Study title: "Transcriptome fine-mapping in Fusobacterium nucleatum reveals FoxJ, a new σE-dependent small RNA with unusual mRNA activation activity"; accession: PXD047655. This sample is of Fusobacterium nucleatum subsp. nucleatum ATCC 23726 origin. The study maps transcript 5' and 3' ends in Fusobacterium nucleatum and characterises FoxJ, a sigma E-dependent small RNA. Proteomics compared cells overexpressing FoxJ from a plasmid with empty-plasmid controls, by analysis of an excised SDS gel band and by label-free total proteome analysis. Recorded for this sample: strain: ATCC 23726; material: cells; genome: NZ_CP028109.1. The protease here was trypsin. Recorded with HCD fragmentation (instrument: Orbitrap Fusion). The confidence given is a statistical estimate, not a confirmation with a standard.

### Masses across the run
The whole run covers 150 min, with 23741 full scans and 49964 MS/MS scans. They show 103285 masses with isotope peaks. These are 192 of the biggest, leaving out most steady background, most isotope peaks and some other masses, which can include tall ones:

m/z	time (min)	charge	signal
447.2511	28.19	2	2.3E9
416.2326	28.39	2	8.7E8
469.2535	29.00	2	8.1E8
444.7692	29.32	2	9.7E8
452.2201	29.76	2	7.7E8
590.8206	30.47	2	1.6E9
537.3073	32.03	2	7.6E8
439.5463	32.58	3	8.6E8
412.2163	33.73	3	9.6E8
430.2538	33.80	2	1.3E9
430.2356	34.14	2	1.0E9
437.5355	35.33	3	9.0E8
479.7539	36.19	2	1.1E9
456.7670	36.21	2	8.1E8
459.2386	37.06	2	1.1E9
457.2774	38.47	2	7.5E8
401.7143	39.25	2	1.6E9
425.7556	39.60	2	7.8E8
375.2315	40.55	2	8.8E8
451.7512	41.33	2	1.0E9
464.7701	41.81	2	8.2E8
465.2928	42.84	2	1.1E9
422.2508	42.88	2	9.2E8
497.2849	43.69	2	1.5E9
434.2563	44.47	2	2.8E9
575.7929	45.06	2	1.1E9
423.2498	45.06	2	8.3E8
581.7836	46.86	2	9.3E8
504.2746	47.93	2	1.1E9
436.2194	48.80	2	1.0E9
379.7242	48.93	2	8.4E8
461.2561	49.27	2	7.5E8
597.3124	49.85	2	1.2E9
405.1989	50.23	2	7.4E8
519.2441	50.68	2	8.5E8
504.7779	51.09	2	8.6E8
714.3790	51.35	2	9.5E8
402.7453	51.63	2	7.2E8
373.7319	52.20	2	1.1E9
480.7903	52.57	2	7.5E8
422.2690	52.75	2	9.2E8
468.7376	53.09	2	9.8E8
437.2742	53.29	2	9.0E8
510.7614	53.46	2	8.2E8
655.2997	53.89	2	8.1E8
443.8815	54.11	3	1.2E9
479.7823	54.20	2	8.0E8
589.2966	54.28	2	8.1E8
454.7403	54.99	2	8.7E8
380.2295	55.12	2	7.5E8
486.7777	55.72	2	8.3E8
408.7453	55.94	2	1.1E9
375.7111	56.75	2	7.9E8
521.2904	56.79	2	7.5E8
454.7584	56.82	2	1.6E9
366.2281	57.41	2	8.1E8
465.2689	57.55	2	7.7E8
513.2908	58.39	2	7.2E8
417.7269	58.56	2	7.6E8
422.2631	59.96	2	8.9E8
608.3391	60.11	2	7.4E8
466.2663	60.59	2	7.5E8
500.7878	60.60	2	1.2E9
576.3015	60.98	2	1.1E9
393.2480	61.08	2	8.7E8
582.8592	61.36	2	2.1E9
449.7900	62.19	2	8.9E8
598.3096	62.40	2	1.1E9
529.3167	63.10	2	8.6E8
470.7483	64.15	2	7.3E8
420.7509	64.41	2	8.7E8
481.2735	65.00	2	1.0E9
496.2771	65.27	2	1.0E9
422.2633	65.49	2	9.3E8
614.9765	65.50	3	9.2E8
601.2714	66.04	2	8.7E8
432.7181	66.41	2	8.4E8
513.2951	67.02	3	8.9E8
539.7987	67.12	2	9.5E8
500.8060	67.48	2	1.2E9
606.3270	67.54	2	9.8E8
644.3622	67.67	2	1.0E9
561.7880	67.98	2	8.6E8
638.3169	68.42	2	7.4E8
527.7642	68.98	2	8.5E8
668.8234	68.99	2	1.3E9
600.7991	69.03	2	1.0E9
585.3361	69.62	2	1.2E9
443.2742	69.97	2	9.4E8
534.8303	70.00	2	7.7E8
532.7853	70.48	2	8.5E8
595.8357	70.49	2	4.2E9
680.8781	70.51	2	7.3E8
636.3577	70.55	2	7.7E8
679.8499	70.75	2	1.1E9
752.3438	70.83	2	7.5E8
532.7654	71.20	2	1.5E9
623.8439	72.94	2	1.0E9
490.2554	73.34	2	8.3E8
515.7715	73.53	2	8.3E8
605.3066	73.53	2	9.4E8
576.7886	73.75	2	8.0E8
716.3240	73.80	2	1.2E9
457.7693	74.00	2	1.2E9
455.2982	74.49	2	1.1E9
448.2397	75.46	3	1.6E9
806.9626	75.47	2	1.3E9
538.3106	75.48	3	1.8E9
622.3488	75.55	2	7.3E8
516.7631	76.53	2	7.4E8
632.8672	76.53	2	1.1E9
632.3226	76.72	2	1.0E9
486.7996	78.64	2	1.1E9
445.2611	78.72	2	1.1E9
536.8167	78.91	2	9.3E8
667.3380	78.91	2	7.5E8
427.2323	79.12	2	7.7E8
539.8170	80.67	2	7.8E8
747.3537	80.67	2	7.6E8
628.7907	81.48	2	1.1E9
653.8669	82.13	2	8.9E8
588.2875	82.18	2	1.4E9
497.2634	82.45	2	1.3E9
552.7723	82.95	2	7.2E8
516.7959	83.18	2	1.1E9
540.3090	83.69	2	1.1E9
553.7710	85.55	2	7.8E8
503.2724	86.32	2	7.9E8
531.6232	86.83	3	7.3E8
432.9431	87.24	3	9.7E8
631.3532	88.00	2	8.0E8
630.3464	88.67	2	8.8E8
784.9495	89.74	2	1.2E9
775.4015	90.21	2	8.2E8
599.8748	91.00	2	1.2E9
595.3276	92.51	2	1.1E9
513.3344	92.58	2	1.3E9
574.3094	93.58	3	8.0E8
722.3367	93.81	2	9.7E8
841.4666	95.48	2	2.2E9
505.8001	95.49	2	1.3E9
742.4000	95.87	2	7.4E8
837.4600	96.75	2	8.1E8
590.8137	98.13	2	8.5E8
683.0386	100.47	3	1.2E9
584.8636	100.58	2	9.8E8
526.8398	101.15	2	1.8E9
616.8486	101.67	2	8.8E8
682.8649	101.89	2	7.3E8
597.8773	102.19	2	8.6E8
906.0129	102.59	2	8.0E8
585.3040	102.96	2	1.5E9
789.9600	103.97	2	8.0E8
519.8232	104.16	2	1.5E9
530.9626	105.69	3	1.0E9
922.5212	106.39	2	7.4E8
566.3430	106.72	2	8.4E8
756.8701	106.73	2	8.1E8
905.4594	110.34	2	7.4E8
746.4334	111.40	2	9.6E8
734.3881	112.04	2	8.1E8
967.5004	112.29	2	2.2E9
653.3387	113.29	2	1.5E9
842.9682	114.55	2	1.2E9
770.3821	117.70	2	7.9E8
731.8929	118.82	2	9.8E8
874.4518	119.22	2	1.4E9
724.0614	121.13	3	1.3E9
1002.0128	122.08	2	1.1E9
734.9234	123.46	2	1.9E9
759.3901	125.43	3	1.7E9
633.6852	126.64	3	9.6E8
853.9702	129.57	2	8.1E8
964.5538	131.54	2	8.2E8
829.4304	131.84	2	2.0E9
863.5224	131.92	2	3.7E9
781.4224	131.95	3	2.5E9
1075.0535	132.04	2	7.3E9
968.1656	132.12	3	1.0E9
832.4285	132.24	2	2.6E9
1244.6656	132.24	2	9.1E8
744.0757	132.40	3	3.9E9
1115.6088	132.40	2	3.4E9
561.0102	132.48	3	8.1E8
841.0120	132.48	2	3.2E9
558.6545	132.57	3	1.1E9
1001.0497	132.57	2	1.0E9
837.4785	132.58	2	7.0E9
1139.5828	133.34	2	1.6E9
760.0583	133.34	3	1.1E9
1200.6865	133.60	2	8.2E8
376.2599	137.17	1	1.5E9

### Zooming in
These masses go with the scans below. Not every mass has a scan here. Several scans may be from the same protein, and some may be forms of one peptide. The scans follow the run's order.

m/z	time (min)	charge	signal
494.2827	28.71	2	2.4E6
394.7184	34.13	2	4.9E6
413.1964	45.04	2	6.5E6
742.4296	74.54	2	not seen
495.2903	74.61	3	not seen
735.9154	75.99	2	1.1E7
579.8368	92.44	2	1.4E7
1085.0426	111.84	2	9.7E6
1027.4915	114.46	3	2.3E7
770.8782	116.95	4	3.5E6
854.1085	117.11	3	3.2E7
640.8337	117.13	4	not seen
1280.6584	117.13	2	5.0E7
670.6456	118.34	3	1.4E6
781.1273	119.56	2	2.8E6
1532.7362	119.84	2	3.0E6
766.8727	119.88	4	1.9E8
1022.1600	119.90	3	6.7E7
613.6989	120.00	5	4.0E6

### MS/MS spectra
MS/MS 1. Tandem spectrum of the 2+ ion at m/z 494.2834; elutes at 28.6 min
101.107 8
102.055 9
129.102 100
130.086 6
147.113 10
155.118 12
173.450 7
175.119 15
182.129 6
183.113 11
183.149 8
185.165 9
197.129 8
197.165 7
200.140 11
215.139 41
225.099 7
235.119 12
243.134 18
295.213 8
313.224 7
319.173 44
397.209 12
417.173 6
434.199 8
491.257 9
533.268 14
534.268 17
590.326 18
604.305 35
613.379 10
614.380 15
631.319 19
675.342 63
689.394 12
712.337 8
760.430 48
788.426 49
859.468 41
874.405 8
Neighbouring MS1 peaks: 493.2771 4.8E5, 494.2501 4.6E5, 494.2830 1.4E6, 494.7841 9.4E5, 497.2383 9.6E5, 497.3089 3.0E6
Rank 1: KAIAAVDSGR (prob. 99%)
Protein: Acetyl-CoA C-acetyltransferase (atoB, D5RE94)
Peak labels:
ion	m/z
y7	675.34
y8	788.43
y3	319.17
y9	859.47
y6	604.31
y1	175.12
y5	533.27
b2-NH3	183.11
b2	200.14
y4	434.20
a1	101.11
b3-H2O	295.21
b3	313.22
b2-H2O	182.13
y4-NH3	417.17

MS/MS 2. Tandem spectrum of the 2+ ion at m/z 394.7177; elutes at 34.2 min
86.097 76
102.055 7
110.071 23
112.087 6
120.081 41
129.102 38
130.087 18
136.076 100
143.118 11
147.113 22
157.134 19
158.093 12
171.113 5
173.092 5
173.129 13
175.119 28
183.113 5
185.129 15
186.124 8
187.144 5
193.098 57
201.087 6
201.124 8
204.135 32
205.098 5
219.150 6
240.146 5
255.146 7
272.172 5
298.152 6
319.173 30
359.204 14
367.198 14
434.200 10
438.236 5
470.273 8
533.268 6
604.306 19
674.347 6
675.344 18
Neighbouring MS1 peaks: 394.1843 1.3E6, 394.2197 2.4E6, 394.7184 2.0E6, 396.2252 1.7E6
Compared with scan 1, the neutral mass is about 199.13 Da lighter. The peaks in common include scan 1's y1, y3, y4, y5, y6 and y7.
Rank 1: IAAVDSGR (prob. 99%)
Protein: Acetyl-CoA C-acetyltransferase (atoB, D5RE94)
Peak labels:
ion	m/z
imm. L/I	86.10
y3	319.17
y1	175.12
a2	157.13
y6	604.31
y7	675.34
b2	185.13
y1-NH3	158.09
y4	434.20
y5	533.27
imm. R-NH3	112.09

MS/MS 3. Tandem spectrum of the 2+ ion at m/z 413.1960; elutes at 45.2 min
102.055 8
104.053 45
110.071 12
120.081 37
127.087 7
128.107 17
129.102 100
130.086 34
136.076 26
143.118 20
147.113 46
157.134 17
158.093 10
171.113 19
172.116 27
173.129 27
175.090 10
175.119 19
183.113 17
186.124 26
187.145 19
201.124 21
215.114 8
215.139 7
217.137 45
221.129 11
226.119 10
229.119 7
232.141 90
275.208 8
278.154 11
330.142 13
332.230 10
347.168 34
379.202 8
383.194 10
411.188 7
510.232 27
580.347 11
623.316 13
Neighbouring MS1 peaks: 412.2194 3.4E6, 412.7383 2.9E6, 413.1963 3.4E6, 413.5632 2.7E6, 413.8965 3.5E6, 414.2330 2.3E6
Rank 1: M[Oxidation]ADLTMK (prob. 95%)
Protein: Acetyl-CoA C-acetyltransferase (atoB, D5RE94)
Peak labels:
ion	m/z
y1-H2O	129.10
y1	147.11
imm. M	104.05
y1-NH3	130.09
y2	278.15
b4-CH4SO	383.19
y3	379.20

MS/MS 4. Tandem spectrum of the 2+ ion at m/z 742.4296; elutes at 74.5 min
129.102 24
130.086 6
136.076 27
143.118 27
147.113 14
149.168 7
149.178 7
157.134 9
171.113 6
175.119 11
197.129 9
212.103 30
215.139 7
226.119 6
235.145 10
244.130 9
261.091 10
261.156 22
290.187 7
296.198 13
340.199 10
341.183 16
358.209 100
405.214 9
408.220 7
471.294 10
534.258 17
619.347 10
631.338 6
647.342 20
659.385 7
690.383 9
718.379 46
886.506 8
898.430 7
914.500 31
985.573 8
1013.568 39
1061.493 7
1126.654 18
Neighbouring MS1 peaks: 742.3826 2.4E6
Rank 1: FK[Methyl]DEIAPVVIPNK (prob. 85%)
Protein: Acetyl-CoA C-acetyltransferase (atoB, D5RE94)
Peak labels:
ion	m/z
y3	358.21
b6	718.38
b9	1013.57
b8	914.50
internal-PN	212.10
y1-H2O	129.10
y2	261.16
b5	647.34
b10	1126.65
b4	534.26
y3-NH3	341.18
y1	147.11
internal-PVV	296.20
a5	619.35
y3-H2O	340.20
y4	471.29
b3	405.21
a6	690.38
internal-PV	197.13
y2-NH3	244.13
a9	985.57
a8	886.51
b7^2+	408.22
b2	290.19
y1-NH3	130.09

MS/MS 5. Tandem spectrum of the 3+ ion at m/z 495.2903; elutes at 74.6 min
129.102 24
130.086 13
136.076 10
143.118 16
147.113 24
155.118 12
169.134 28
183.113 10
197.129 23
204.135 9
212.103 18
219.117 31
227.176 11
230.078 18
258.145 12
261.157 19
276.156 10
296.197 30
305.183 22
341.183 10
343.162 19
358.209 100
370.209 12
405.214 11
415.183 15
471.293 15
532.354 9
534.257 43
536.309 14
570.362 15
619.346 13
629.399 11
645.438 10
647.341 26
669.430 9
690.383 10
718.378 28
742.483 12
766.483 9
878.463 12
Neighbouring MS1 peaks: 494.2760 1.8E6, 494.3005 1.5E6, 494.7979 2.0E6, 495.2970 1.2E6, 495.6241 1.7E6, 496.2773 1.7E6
The same neutral mass as scan 4, in a different charge state and at about the same time. Recurring here: scan 4's b3, b4, b5, b6, y1, y2, y3 and y4.
Rank 1: FK[Methyl]DEIAPVVIPNK (prob. 75%); else FKD[Methyl]EIAPVVIPNK (prob. 10%)
Protein: Acetyl-CoA C-acetyltransferase (atoB, D5RE94)
Peak labels (top candidate):
ion	m/z
y3	358.21
b4	534.26
internal-PVV	296.20
b6	718.38
internal-PV-CO	169.13
b5	647.34
y1	147.11
y1-H2O	129.10
internal-PV	197.13
y2	261.16
internal-PN	212.10
y4	471.29
y5	570.36
a5	619.35
y1-NH3	130.09
internal-K[Methyl]D	258.15
b3	405.21
y3-NH3	341.18
a6	690.38
y7	766.48
y6	669.43

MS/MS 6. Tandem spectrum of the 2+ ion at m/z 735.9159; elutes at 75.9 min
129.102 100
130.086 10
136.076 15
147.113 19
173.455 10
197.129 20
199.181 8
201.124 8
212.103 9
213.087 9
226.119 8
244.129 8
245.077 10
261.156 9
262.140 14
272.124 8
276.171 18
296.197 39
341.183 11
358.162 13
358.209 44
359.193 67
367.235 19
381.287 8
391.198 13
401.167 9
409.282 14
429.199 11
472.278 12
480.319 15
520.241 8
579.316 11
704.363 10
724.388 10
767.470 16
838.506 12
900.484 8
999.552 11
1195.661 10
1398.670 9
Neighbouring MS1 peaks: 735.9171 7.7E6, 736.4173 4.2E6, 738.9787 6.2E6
Rank 1: FKDEIAPVVIPN[Deamidated]K (prob. 95%)
Protein: Acetyl-CoA C-acetyltransferase (atoB, D5RE94)
Peak labels:
ion	m/z
y1-H2O	129.10
y3	359.19
internal-PVV	296.20
internal-APVV	367.24
y1	147.11
b2	276.17
y7	767.47
internal-PVVI	409.28
y2	262.14
b3	391.20
internal-DEI	358.16
y8	838.51
y4	472.28
b9	999.55
y3-H2O	341.18
internal-DEIA	429.20
b6	704.36
y11	1195.66
y1-NH3	130.09
b8	900.48
b4	520.24
y2-H2O	244.13

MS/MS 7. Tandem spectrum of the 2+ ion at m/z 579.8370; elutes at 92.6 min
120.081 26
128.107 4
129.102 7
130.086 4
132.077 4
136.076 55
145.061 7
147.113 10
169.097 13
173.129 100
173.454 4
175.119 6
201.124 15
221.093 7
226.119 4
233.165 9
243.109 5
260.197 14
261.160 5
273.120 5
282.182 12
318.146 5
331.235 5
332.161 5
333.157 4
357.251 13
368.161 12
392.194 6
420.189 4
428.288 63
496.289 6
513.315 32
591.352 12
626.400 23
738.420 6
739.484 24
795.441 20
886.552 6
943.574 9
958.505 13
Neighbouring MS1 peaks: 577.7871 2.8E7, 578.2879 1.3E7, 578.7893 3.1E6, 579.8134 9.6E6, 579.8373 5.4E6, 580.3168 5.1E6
Rank 1: SGAGFILPGAIR (prob. 99%)
Protein: Acetyl-CoA C-acetyltransferase (atoB, D5RE94)
Peak labels:
ion	m/z
y5	513.32
imm. F	120.08
y7	739.48
y6	626.40
y9	943.57
b2	145.06
a5	392.19
y5-NH3	496.29
y1	175.12
y8	886.55
b4	273.12
internal-PGA	226.12
b5	420.19
internal-GAGF	333.16

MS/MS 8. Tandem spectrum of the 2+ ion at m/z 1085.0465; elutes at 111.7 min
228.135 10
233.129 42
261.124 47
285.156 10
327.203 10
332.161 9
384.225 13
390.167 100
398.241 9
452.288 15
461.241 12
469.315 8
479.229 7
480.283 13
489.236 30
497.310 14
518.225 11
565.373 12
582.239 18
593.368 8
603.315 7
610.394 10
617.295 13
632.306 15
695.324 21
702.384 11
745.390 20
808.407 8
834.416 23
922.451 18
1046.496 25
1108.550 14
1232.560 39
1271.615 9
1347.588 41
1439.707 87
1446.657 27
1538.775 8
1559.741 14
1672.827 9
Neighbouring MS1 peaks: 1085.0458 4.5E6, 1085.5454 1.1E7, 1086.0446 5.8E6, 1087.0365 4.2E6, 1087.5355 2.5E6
Rank 1: AGIPYEVPAYSVNIICGSGMK (prob. 99%)
Protein: Acetyl-CoA C-acetyltransferase (atoB, D5RE94)
Peak labels:
ion	m/z
internal-PYE	390.17
y14	1439.71
y2-NH3	261.12
internal-PYEV	489.24
y16^2+	834.42
y7	695.32
y6	582.24
y9	922.45
internal-PAYSVN	632.31
y11	1108.55
internal-VNI	327.20
internal-PAY	332.16
y12	1271.62
y8	808.41
y15	1538.78
y5	479.23

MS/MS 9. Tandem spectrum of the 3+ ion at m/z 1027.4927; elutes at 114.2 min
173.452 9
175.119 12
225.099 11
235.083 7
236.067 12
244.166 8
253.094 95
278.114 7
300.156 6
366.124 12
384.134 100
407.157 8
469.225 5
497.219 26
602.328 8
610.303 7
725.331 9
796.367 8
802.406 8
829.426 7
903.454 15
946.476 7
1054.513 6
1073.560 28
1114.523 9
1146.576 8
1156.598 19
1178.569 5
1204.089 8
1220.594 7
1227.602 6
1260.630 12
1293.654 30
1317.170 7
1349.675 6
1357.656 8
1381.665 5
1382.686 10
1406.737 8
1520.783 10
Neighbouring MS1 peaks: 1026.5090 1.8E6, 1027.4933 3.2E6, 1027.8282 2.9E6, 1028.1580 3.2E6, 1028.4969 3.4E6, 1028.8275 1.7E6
Rank 1: DHMILDALTDAYHNIHM[Oxidation]GITAENIAER (prob. 99%)
Protein: Acetyl-CoA C-acetyltransferase (atoB, D5RE94)
Peak labels:
ion	m/z
b3	384.13
b2	253.09
y12-CH4SO	1293.65
y10	1073.56
b4	497.22
y11-CH4SO	1156.60
y8	903.45
y1	175.12
b3-H2O	366.12
a2	225.10
y14-CH4SO	1520.78
b6	725.33
y13-CH4SO	1406.74
y12	1357.66
y7	802.41
y21-CH4SO^2+	1146.58
y5	602.33
b7	796.37
b2-H2O	235.08
y11	1220.59
b5	610.30
internal-LDA	300.16
y21^2+	1178.57
a4	469.23

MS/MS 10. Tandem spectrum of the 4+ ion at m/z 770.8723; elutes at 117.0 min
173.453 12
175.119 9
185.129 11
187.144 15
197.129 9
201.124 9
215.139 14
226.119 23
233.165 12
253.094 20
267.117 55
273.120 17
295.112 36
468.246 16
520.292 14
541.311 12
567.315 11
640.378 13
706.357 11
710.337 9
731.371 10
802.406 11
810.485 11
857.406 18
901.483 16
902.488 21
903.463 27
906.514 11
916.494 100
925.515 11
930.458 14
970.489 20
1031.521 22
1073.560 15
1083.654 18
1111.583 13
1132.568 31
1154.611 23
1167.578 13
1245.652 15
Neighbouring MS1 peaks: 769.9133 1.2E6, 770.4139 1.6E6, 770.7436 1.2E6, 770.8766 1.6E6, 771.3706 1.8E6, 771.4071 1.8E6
Same neutral mass as scan 9, in a different charge state, but 3 min later. A modification may sit on another residue here, which would move the fragments between the two sites. Recurring here: scan 9's b2, y1, y7 and y10.
Rank 1: DHM[Oxidation]ILDALTDAYHNIHMGITAENIAER (prob. 70%); else DHMILDALTDAYHNIHM[Oxidation]GITAENIAER (prob. 20%)
Protein: Acetyl-CoA C-acetyltransferase (atoB, D5RE94)
Peak labels (top candidate):
ion	m/z
b2	253.09
y10	1073.56
y7	802.41
y6	731.37
y1	175.12
Likely also present: MYLTDPIADMLTR/2 at m/z 770.38, with b2 295.11, y4 520.29, y6 706.36, y8 916.49, y9 1031.52, y10 1132.57, y11 1245.65

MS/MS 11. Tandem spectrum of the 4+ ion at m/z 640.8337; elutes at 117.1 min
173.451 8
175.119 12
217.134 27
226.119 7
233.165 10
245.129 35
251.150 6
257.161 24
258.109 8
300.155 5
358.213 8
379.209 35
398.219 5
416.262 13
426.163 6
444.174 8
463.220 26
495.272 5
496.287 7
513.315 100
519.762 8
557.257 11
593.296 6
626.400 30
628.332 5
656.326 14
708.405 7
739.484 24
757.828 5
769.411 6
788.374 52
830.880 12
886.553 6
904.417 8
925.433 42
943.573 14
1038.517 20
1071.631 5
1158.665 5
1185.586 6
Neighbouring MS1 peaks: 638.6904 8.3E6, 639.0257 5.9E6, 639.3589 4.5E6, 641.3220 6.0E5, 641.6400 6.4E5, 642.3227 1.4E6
Relative to scan 7, the neutral mass is about 1401.65 Da heavier. The peaks in common include that scan's y1, y5, y6, y7, y8 and y9.
Rank 1: AGEADLVIAGGTESMSGAGFILPGAIR (prob. 99%)
Protein: Acetyl-CoA C-acetyltransferase (atoB, D5RE94)
Peak labels:
ion	m/z
y5	513.32
y6	626.40
y5^2+	257.16
y7	739.48
b7	656.33
y9	943.57
y4	416.26
y1	175.12
b6	557.26
b3	258.11
b5	444.17
y5-NH3	496.29
internal-PGA	226.12
b8	769.41
y8	886.55
b5-H2O	426.16
internal-ADL	300.16
a7	628.33
y11	1071.63
y12	1158.67

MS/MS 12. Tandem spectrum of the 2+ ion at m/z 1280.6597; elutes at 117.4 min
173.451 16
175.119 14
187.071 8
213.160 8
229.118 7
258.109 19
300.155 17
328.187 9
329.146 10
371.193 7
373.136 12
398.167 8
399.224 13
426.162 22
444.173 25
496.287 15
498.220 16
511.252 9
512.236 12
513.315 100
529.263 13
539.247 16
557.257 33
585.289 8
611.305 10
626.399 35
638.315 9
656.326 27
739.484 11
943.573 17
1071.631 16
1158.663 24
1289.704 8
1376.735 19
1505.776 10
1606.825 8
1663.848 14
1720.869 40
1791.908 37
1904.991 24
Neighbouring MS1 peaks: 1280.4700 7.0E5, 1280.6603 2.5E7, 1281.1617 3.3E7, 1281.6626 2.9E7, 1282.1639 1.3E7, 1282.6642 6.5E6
Same neutral mass as scan 11, in a different charge state and at about the same time. The peaks in common include that scan's b7, y1, y5, y6, y7, y9, y11 and y12.
Rank 1: AGEADLVIAGGTESMSGAGFILPGAIR (prob. 99%)
Protein: Acetyl-CoA C-acetyltransferase (atoB, D5RE94)
Peak labels:
ion	m/z
y5	513.32
y18	1720.87
y19	1791.91
y6	626.40
b6	557.26
b7	656.33
b5	444.17
y20	1904.99
y12	1158.66
b5-H2O	426.16
y14	1376.74
b3	258.11
internal-ADL	300.16
y9	943.57
b6-H2O	539.25
y11	1071.63
y5-NH3	496.29
y1	175.12
y17	1663.85
internal-ADLV	399.22
a6	529.26
internal-GEAD	373.14
y7	739.48
b4	329.15
y15	1505.78
internal-DLV	328.19
b7-H2O	638.32
y13	1289.70
y16	1606.83
internal-LV	213.16
internal-GE	187.07
internal-DL	229.12

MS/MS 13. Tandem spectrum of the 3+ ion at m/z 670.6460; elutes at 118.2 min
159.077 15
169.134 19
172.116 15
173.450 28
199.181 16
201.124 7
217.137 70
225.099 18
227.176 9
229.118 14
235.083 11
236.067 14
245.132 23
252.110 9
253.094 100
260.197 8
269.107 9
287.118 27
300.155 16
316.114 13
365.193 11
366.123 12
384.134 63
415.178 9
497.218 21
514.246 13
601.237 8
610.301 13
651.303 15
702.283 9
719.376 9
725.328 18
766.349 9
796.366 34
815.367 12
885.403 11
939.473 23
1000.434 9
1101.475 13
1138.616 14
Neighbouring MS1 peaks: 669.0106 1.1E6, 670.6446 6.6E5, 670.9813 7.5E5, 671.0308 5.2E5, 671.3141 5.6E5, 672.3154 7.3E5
Relative to scan 9, this peptide measures about 1070.54 Da lighter. The peaks in common include scan 9's b2, b3, b4, b5, b6 and b7. Moved by the same mass: scan 9's y12 to 287.12 (y2 here).
Rank 1: DHMILDALTDAYHNIHM (prob. 99%)
Protein: Acetyl-CoA C-acetyltransferase (atoB, D5RE94)
Peak labels:
ion	m/z
b2	253.09
internal-MI-CO	217.14
b3	384.13
b7	796.37
y2	287.12
internal-MI	245.13
b4	497.22
a2	225.10
b6	725.33
internal-IL-CO	199.18
internal-LDA	300.16
y5	651.30
internal-LD	229.12
y9	1101.48
y4	514.25
b5	610.30
b3-H2O	366.12
b2-H2O	235.08
y7	885.40
internal-HNI	365.19
y8	1000.43
internal-HN	252.11
internal-IL	227.18
y2-H2O	269.11
internal-LD-CO	201.12

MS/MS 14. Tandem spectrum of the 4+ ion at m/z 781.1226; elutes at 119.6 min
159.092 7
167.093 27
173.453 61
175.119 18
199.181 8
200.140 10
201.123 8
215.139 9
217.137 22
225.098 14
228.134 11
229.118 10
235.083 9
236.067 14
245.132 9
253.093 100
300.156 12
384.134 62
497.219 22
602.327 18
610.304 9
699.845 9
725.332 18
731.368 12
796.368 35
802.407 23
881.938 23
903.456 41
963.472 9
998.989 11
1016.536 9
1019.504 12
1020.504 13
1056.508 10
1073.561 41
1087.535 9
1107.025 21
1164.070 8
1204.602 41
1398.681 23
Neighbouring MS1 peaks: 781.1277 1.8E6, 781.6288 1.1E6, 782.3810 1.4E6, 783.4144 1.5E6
Relative to scan 9, the neutral mass is about 41.01 Da heavier. Shared peaks include scan 9's b5, b6, b7, y1, y5, y7, y8 and y10. Moved by the same mass: that scan's y12 to 1398.68.
Rank 1: DHMILDALTDAYHNIH[Carbamidomethyl]MGITAENIAER (prob. 75%)
Protein: Acetyl-CoA C-acetyltransferase (atoB, D5RE94), if the peptide is right
Peak labels:
ion	m/z
b2	253.09
b3	384.13
y8	903.46
y11	1204.60
y10	1073.56
b7	796.37
y15^2+	881.94
y12	1398.68
y7	802.41
internal-MI-CO	217.14
b4	497.22
y19^2+	1107.03
y5	602.33
y1	175.12
b6	725.33
a2	225.10
internal-LDA	300.16
y6	731.37
internal-NI	228.13
y17^2+	998.99
y18^2+	1056.51
internal-LD	229.12
internal-NI-CO	200.14
y9	1016.54
y16^2+	963.47
internal-MI	245.13
b5	610.30
y12^2+	699.85
internal-LT	215.14
b2-H2O	235.08
internal-LD-CO	201.12

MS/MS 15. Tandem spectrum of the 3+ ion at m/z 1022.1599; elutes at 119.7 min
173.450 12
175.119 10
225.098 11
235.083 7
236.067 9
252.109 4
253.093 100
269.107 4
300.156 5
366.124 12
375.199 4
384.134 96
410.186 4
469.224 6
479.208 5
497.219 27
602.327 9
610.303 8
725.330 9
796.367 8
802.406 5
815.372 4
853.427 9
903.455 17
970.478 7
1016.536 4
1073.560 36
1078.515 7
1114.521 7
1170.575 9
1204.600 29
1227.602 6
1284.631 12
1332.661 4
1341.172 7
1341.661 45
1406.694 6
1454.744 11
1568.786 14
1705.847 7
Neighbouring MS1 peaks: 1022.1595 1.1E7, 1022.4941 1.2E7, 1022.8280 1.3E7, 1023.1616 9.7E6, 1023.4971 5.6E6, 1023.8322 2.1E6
Relative to scan 9, this peptide measures about 16.00 Da lighter. The peaks in common include scan 9's b5, b6, b7, y1, y5, y7, y8 and y10. Shifted by that mass, divided by the ion's charge: that scan's y11 to 1204.60, y12 to 1341.66, y21^2+ to 1170.58.
Rank 1: DHMILDALTDAYHNIHMGITAENIAER (prob. 99%)
Protein: Acetyl-CoA C-acetyltransferase (atoB, D5RE94)
Peak labels:
ion	m/z
b2	253.09
b3	384.13
y12	1341.66
y10	1073.56
y11	1204.60
b4	497.22
y8	903.46
y14	1568.79
y23^2+	1284.63
b3-H2O	366.12
a2	225.10
y13	1454.74
y1	175.12
y21^2+	1170.58
y5	602.33
y15^2+	853.43
b6	725.33
b7	796.37
b5	610.30
y17^2+	970.48
y15	1705.85
b2-H2O	235.08
y19^2+	1078.52
y24^2+	1341.17
a4	469.22
y25^2+	1406.69
y7	802.41
b4-H2O	479.21
internal-LDA	300.16
y9	1016.54
internal-HN	252.11
y3	375.20
internal-HM	269.11
y24-NH3^2+	1332.66

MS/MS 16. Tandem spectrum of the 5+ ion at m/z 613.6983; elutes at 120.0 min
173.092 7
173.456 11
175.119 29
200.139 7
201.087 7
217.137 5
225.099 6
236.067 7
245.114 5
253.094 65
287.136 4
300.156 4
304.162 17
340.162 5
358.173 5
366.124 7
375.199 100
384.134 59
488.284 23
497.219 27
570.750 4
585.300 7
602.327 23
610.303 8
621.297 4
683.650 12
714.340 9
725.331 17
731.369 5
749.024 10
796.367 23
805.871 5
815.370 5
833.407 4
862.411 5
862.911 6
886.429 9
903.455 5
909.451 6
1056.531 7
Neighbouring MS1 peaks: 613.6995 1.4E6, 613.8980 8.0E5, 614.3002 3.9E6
Same neutral mass as scan 15, at another charge and at about the same time. The peaks in common include scan 15's b4, b5, b6, b7, y1, y3, y5 and y8.
Rank 1: DHMILDALTDAYHNIHMGITAENIAER (prob. 99%)
Protein: Acetyl-CoA C-acetyltransferase (atoB, D5RE94)
Peak labels:
ion	m/z
y3	375.20
b2	253.09
b3	384.13
y1	175.12
b4	497.22
b7	796.37
y4	488.28
y5	602.33
y2	304.16
b6	725.33
b18^3+	683.65
y6-NH3	714.34
y8-NH3	886.43
b5	610.30
y5-NH3	585.30
internal-AE	201.09
internal-TA	173.09
b3-H2O	366.12
y10-NH3	1056.53
b15^2+ isotope	862.91
b8	909.45
a2	225.10
b14^2+	805.87
b15^2+	862.41
y8	903.46
y3-NH3	358.17
y6	731.37
y2-NH3	287.14
internal-LDA	300.16

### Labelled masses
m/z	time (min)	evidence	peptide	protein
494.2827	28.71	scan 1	KAIAAVDSGR	atoB
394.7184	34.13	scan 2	IAAVDSGR	atoB
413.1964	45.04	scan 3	M[Oxidation]ADLTMK	atoB
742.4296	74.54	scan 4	FK[Methyl]DEIAPVVIPNK	atoB
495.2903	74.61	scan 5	FK[Methyl]DEIAPVVIPNK (site uncertain)	atoB
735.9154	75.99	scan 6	FKDEIAPVVIPN[Deamidated]K	atoB
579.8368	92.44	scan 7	SGAGFILPGAIR	atoB
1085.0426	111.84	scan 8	AGIPYEVPAYSVNIICGSGMK	atoB
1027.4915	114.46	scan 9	DHMILDALTDAYHNIHM[Oxidation]GITAENIAER	atoB
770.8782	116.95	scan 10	DHM[Oxidation]ILDALTDAYHNIHMGITAENIAER (site uncertain)	atoB
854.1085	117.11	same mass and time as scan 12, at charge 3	AGEADLVIAGGTESMSGAGFILPGAIR	atoB
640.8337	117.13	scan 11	AGEADLVIAGGTESMSGAGFILPGAIR	atoB
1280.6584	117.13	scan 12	AGEADLVIAGGTESMSGAGFILPGAIR	atoB
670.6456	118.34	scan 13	DHMILDALTDAYHNIHM	atoB
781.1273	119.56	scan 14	DHMILDALTDAYHNIH[Carbamidomethyl]MGITAENIAER (uncertain)	atoB, if the peptide is right
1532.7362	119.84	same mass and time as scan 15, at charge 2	DHMILDALTDAYHNIHMGITAENIAER	atoB
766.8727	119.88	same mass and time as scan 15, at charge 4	DHMILDALTDAYHNIHMGITAENIAER	atoB
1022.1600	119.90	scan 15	DHMILDALTDAYHNIHMGITAENIAER	atoB
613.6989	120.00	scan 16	DHMILDALTDAYHNIHMGITAENIAER	atoB

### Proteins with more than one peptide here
- Scans 1, 2, 3, 4, 5, 6, 7, 8, 9, 10, 11, 12, 13, 15 and 16: 9 peptides of Acetyl-CoA C-acetyltransferase (atoB, D5RE94). These scans cover residues 73-93, 104-130, 135-168 and 186-208 of its 402 residues. Scan 14 may belong here too.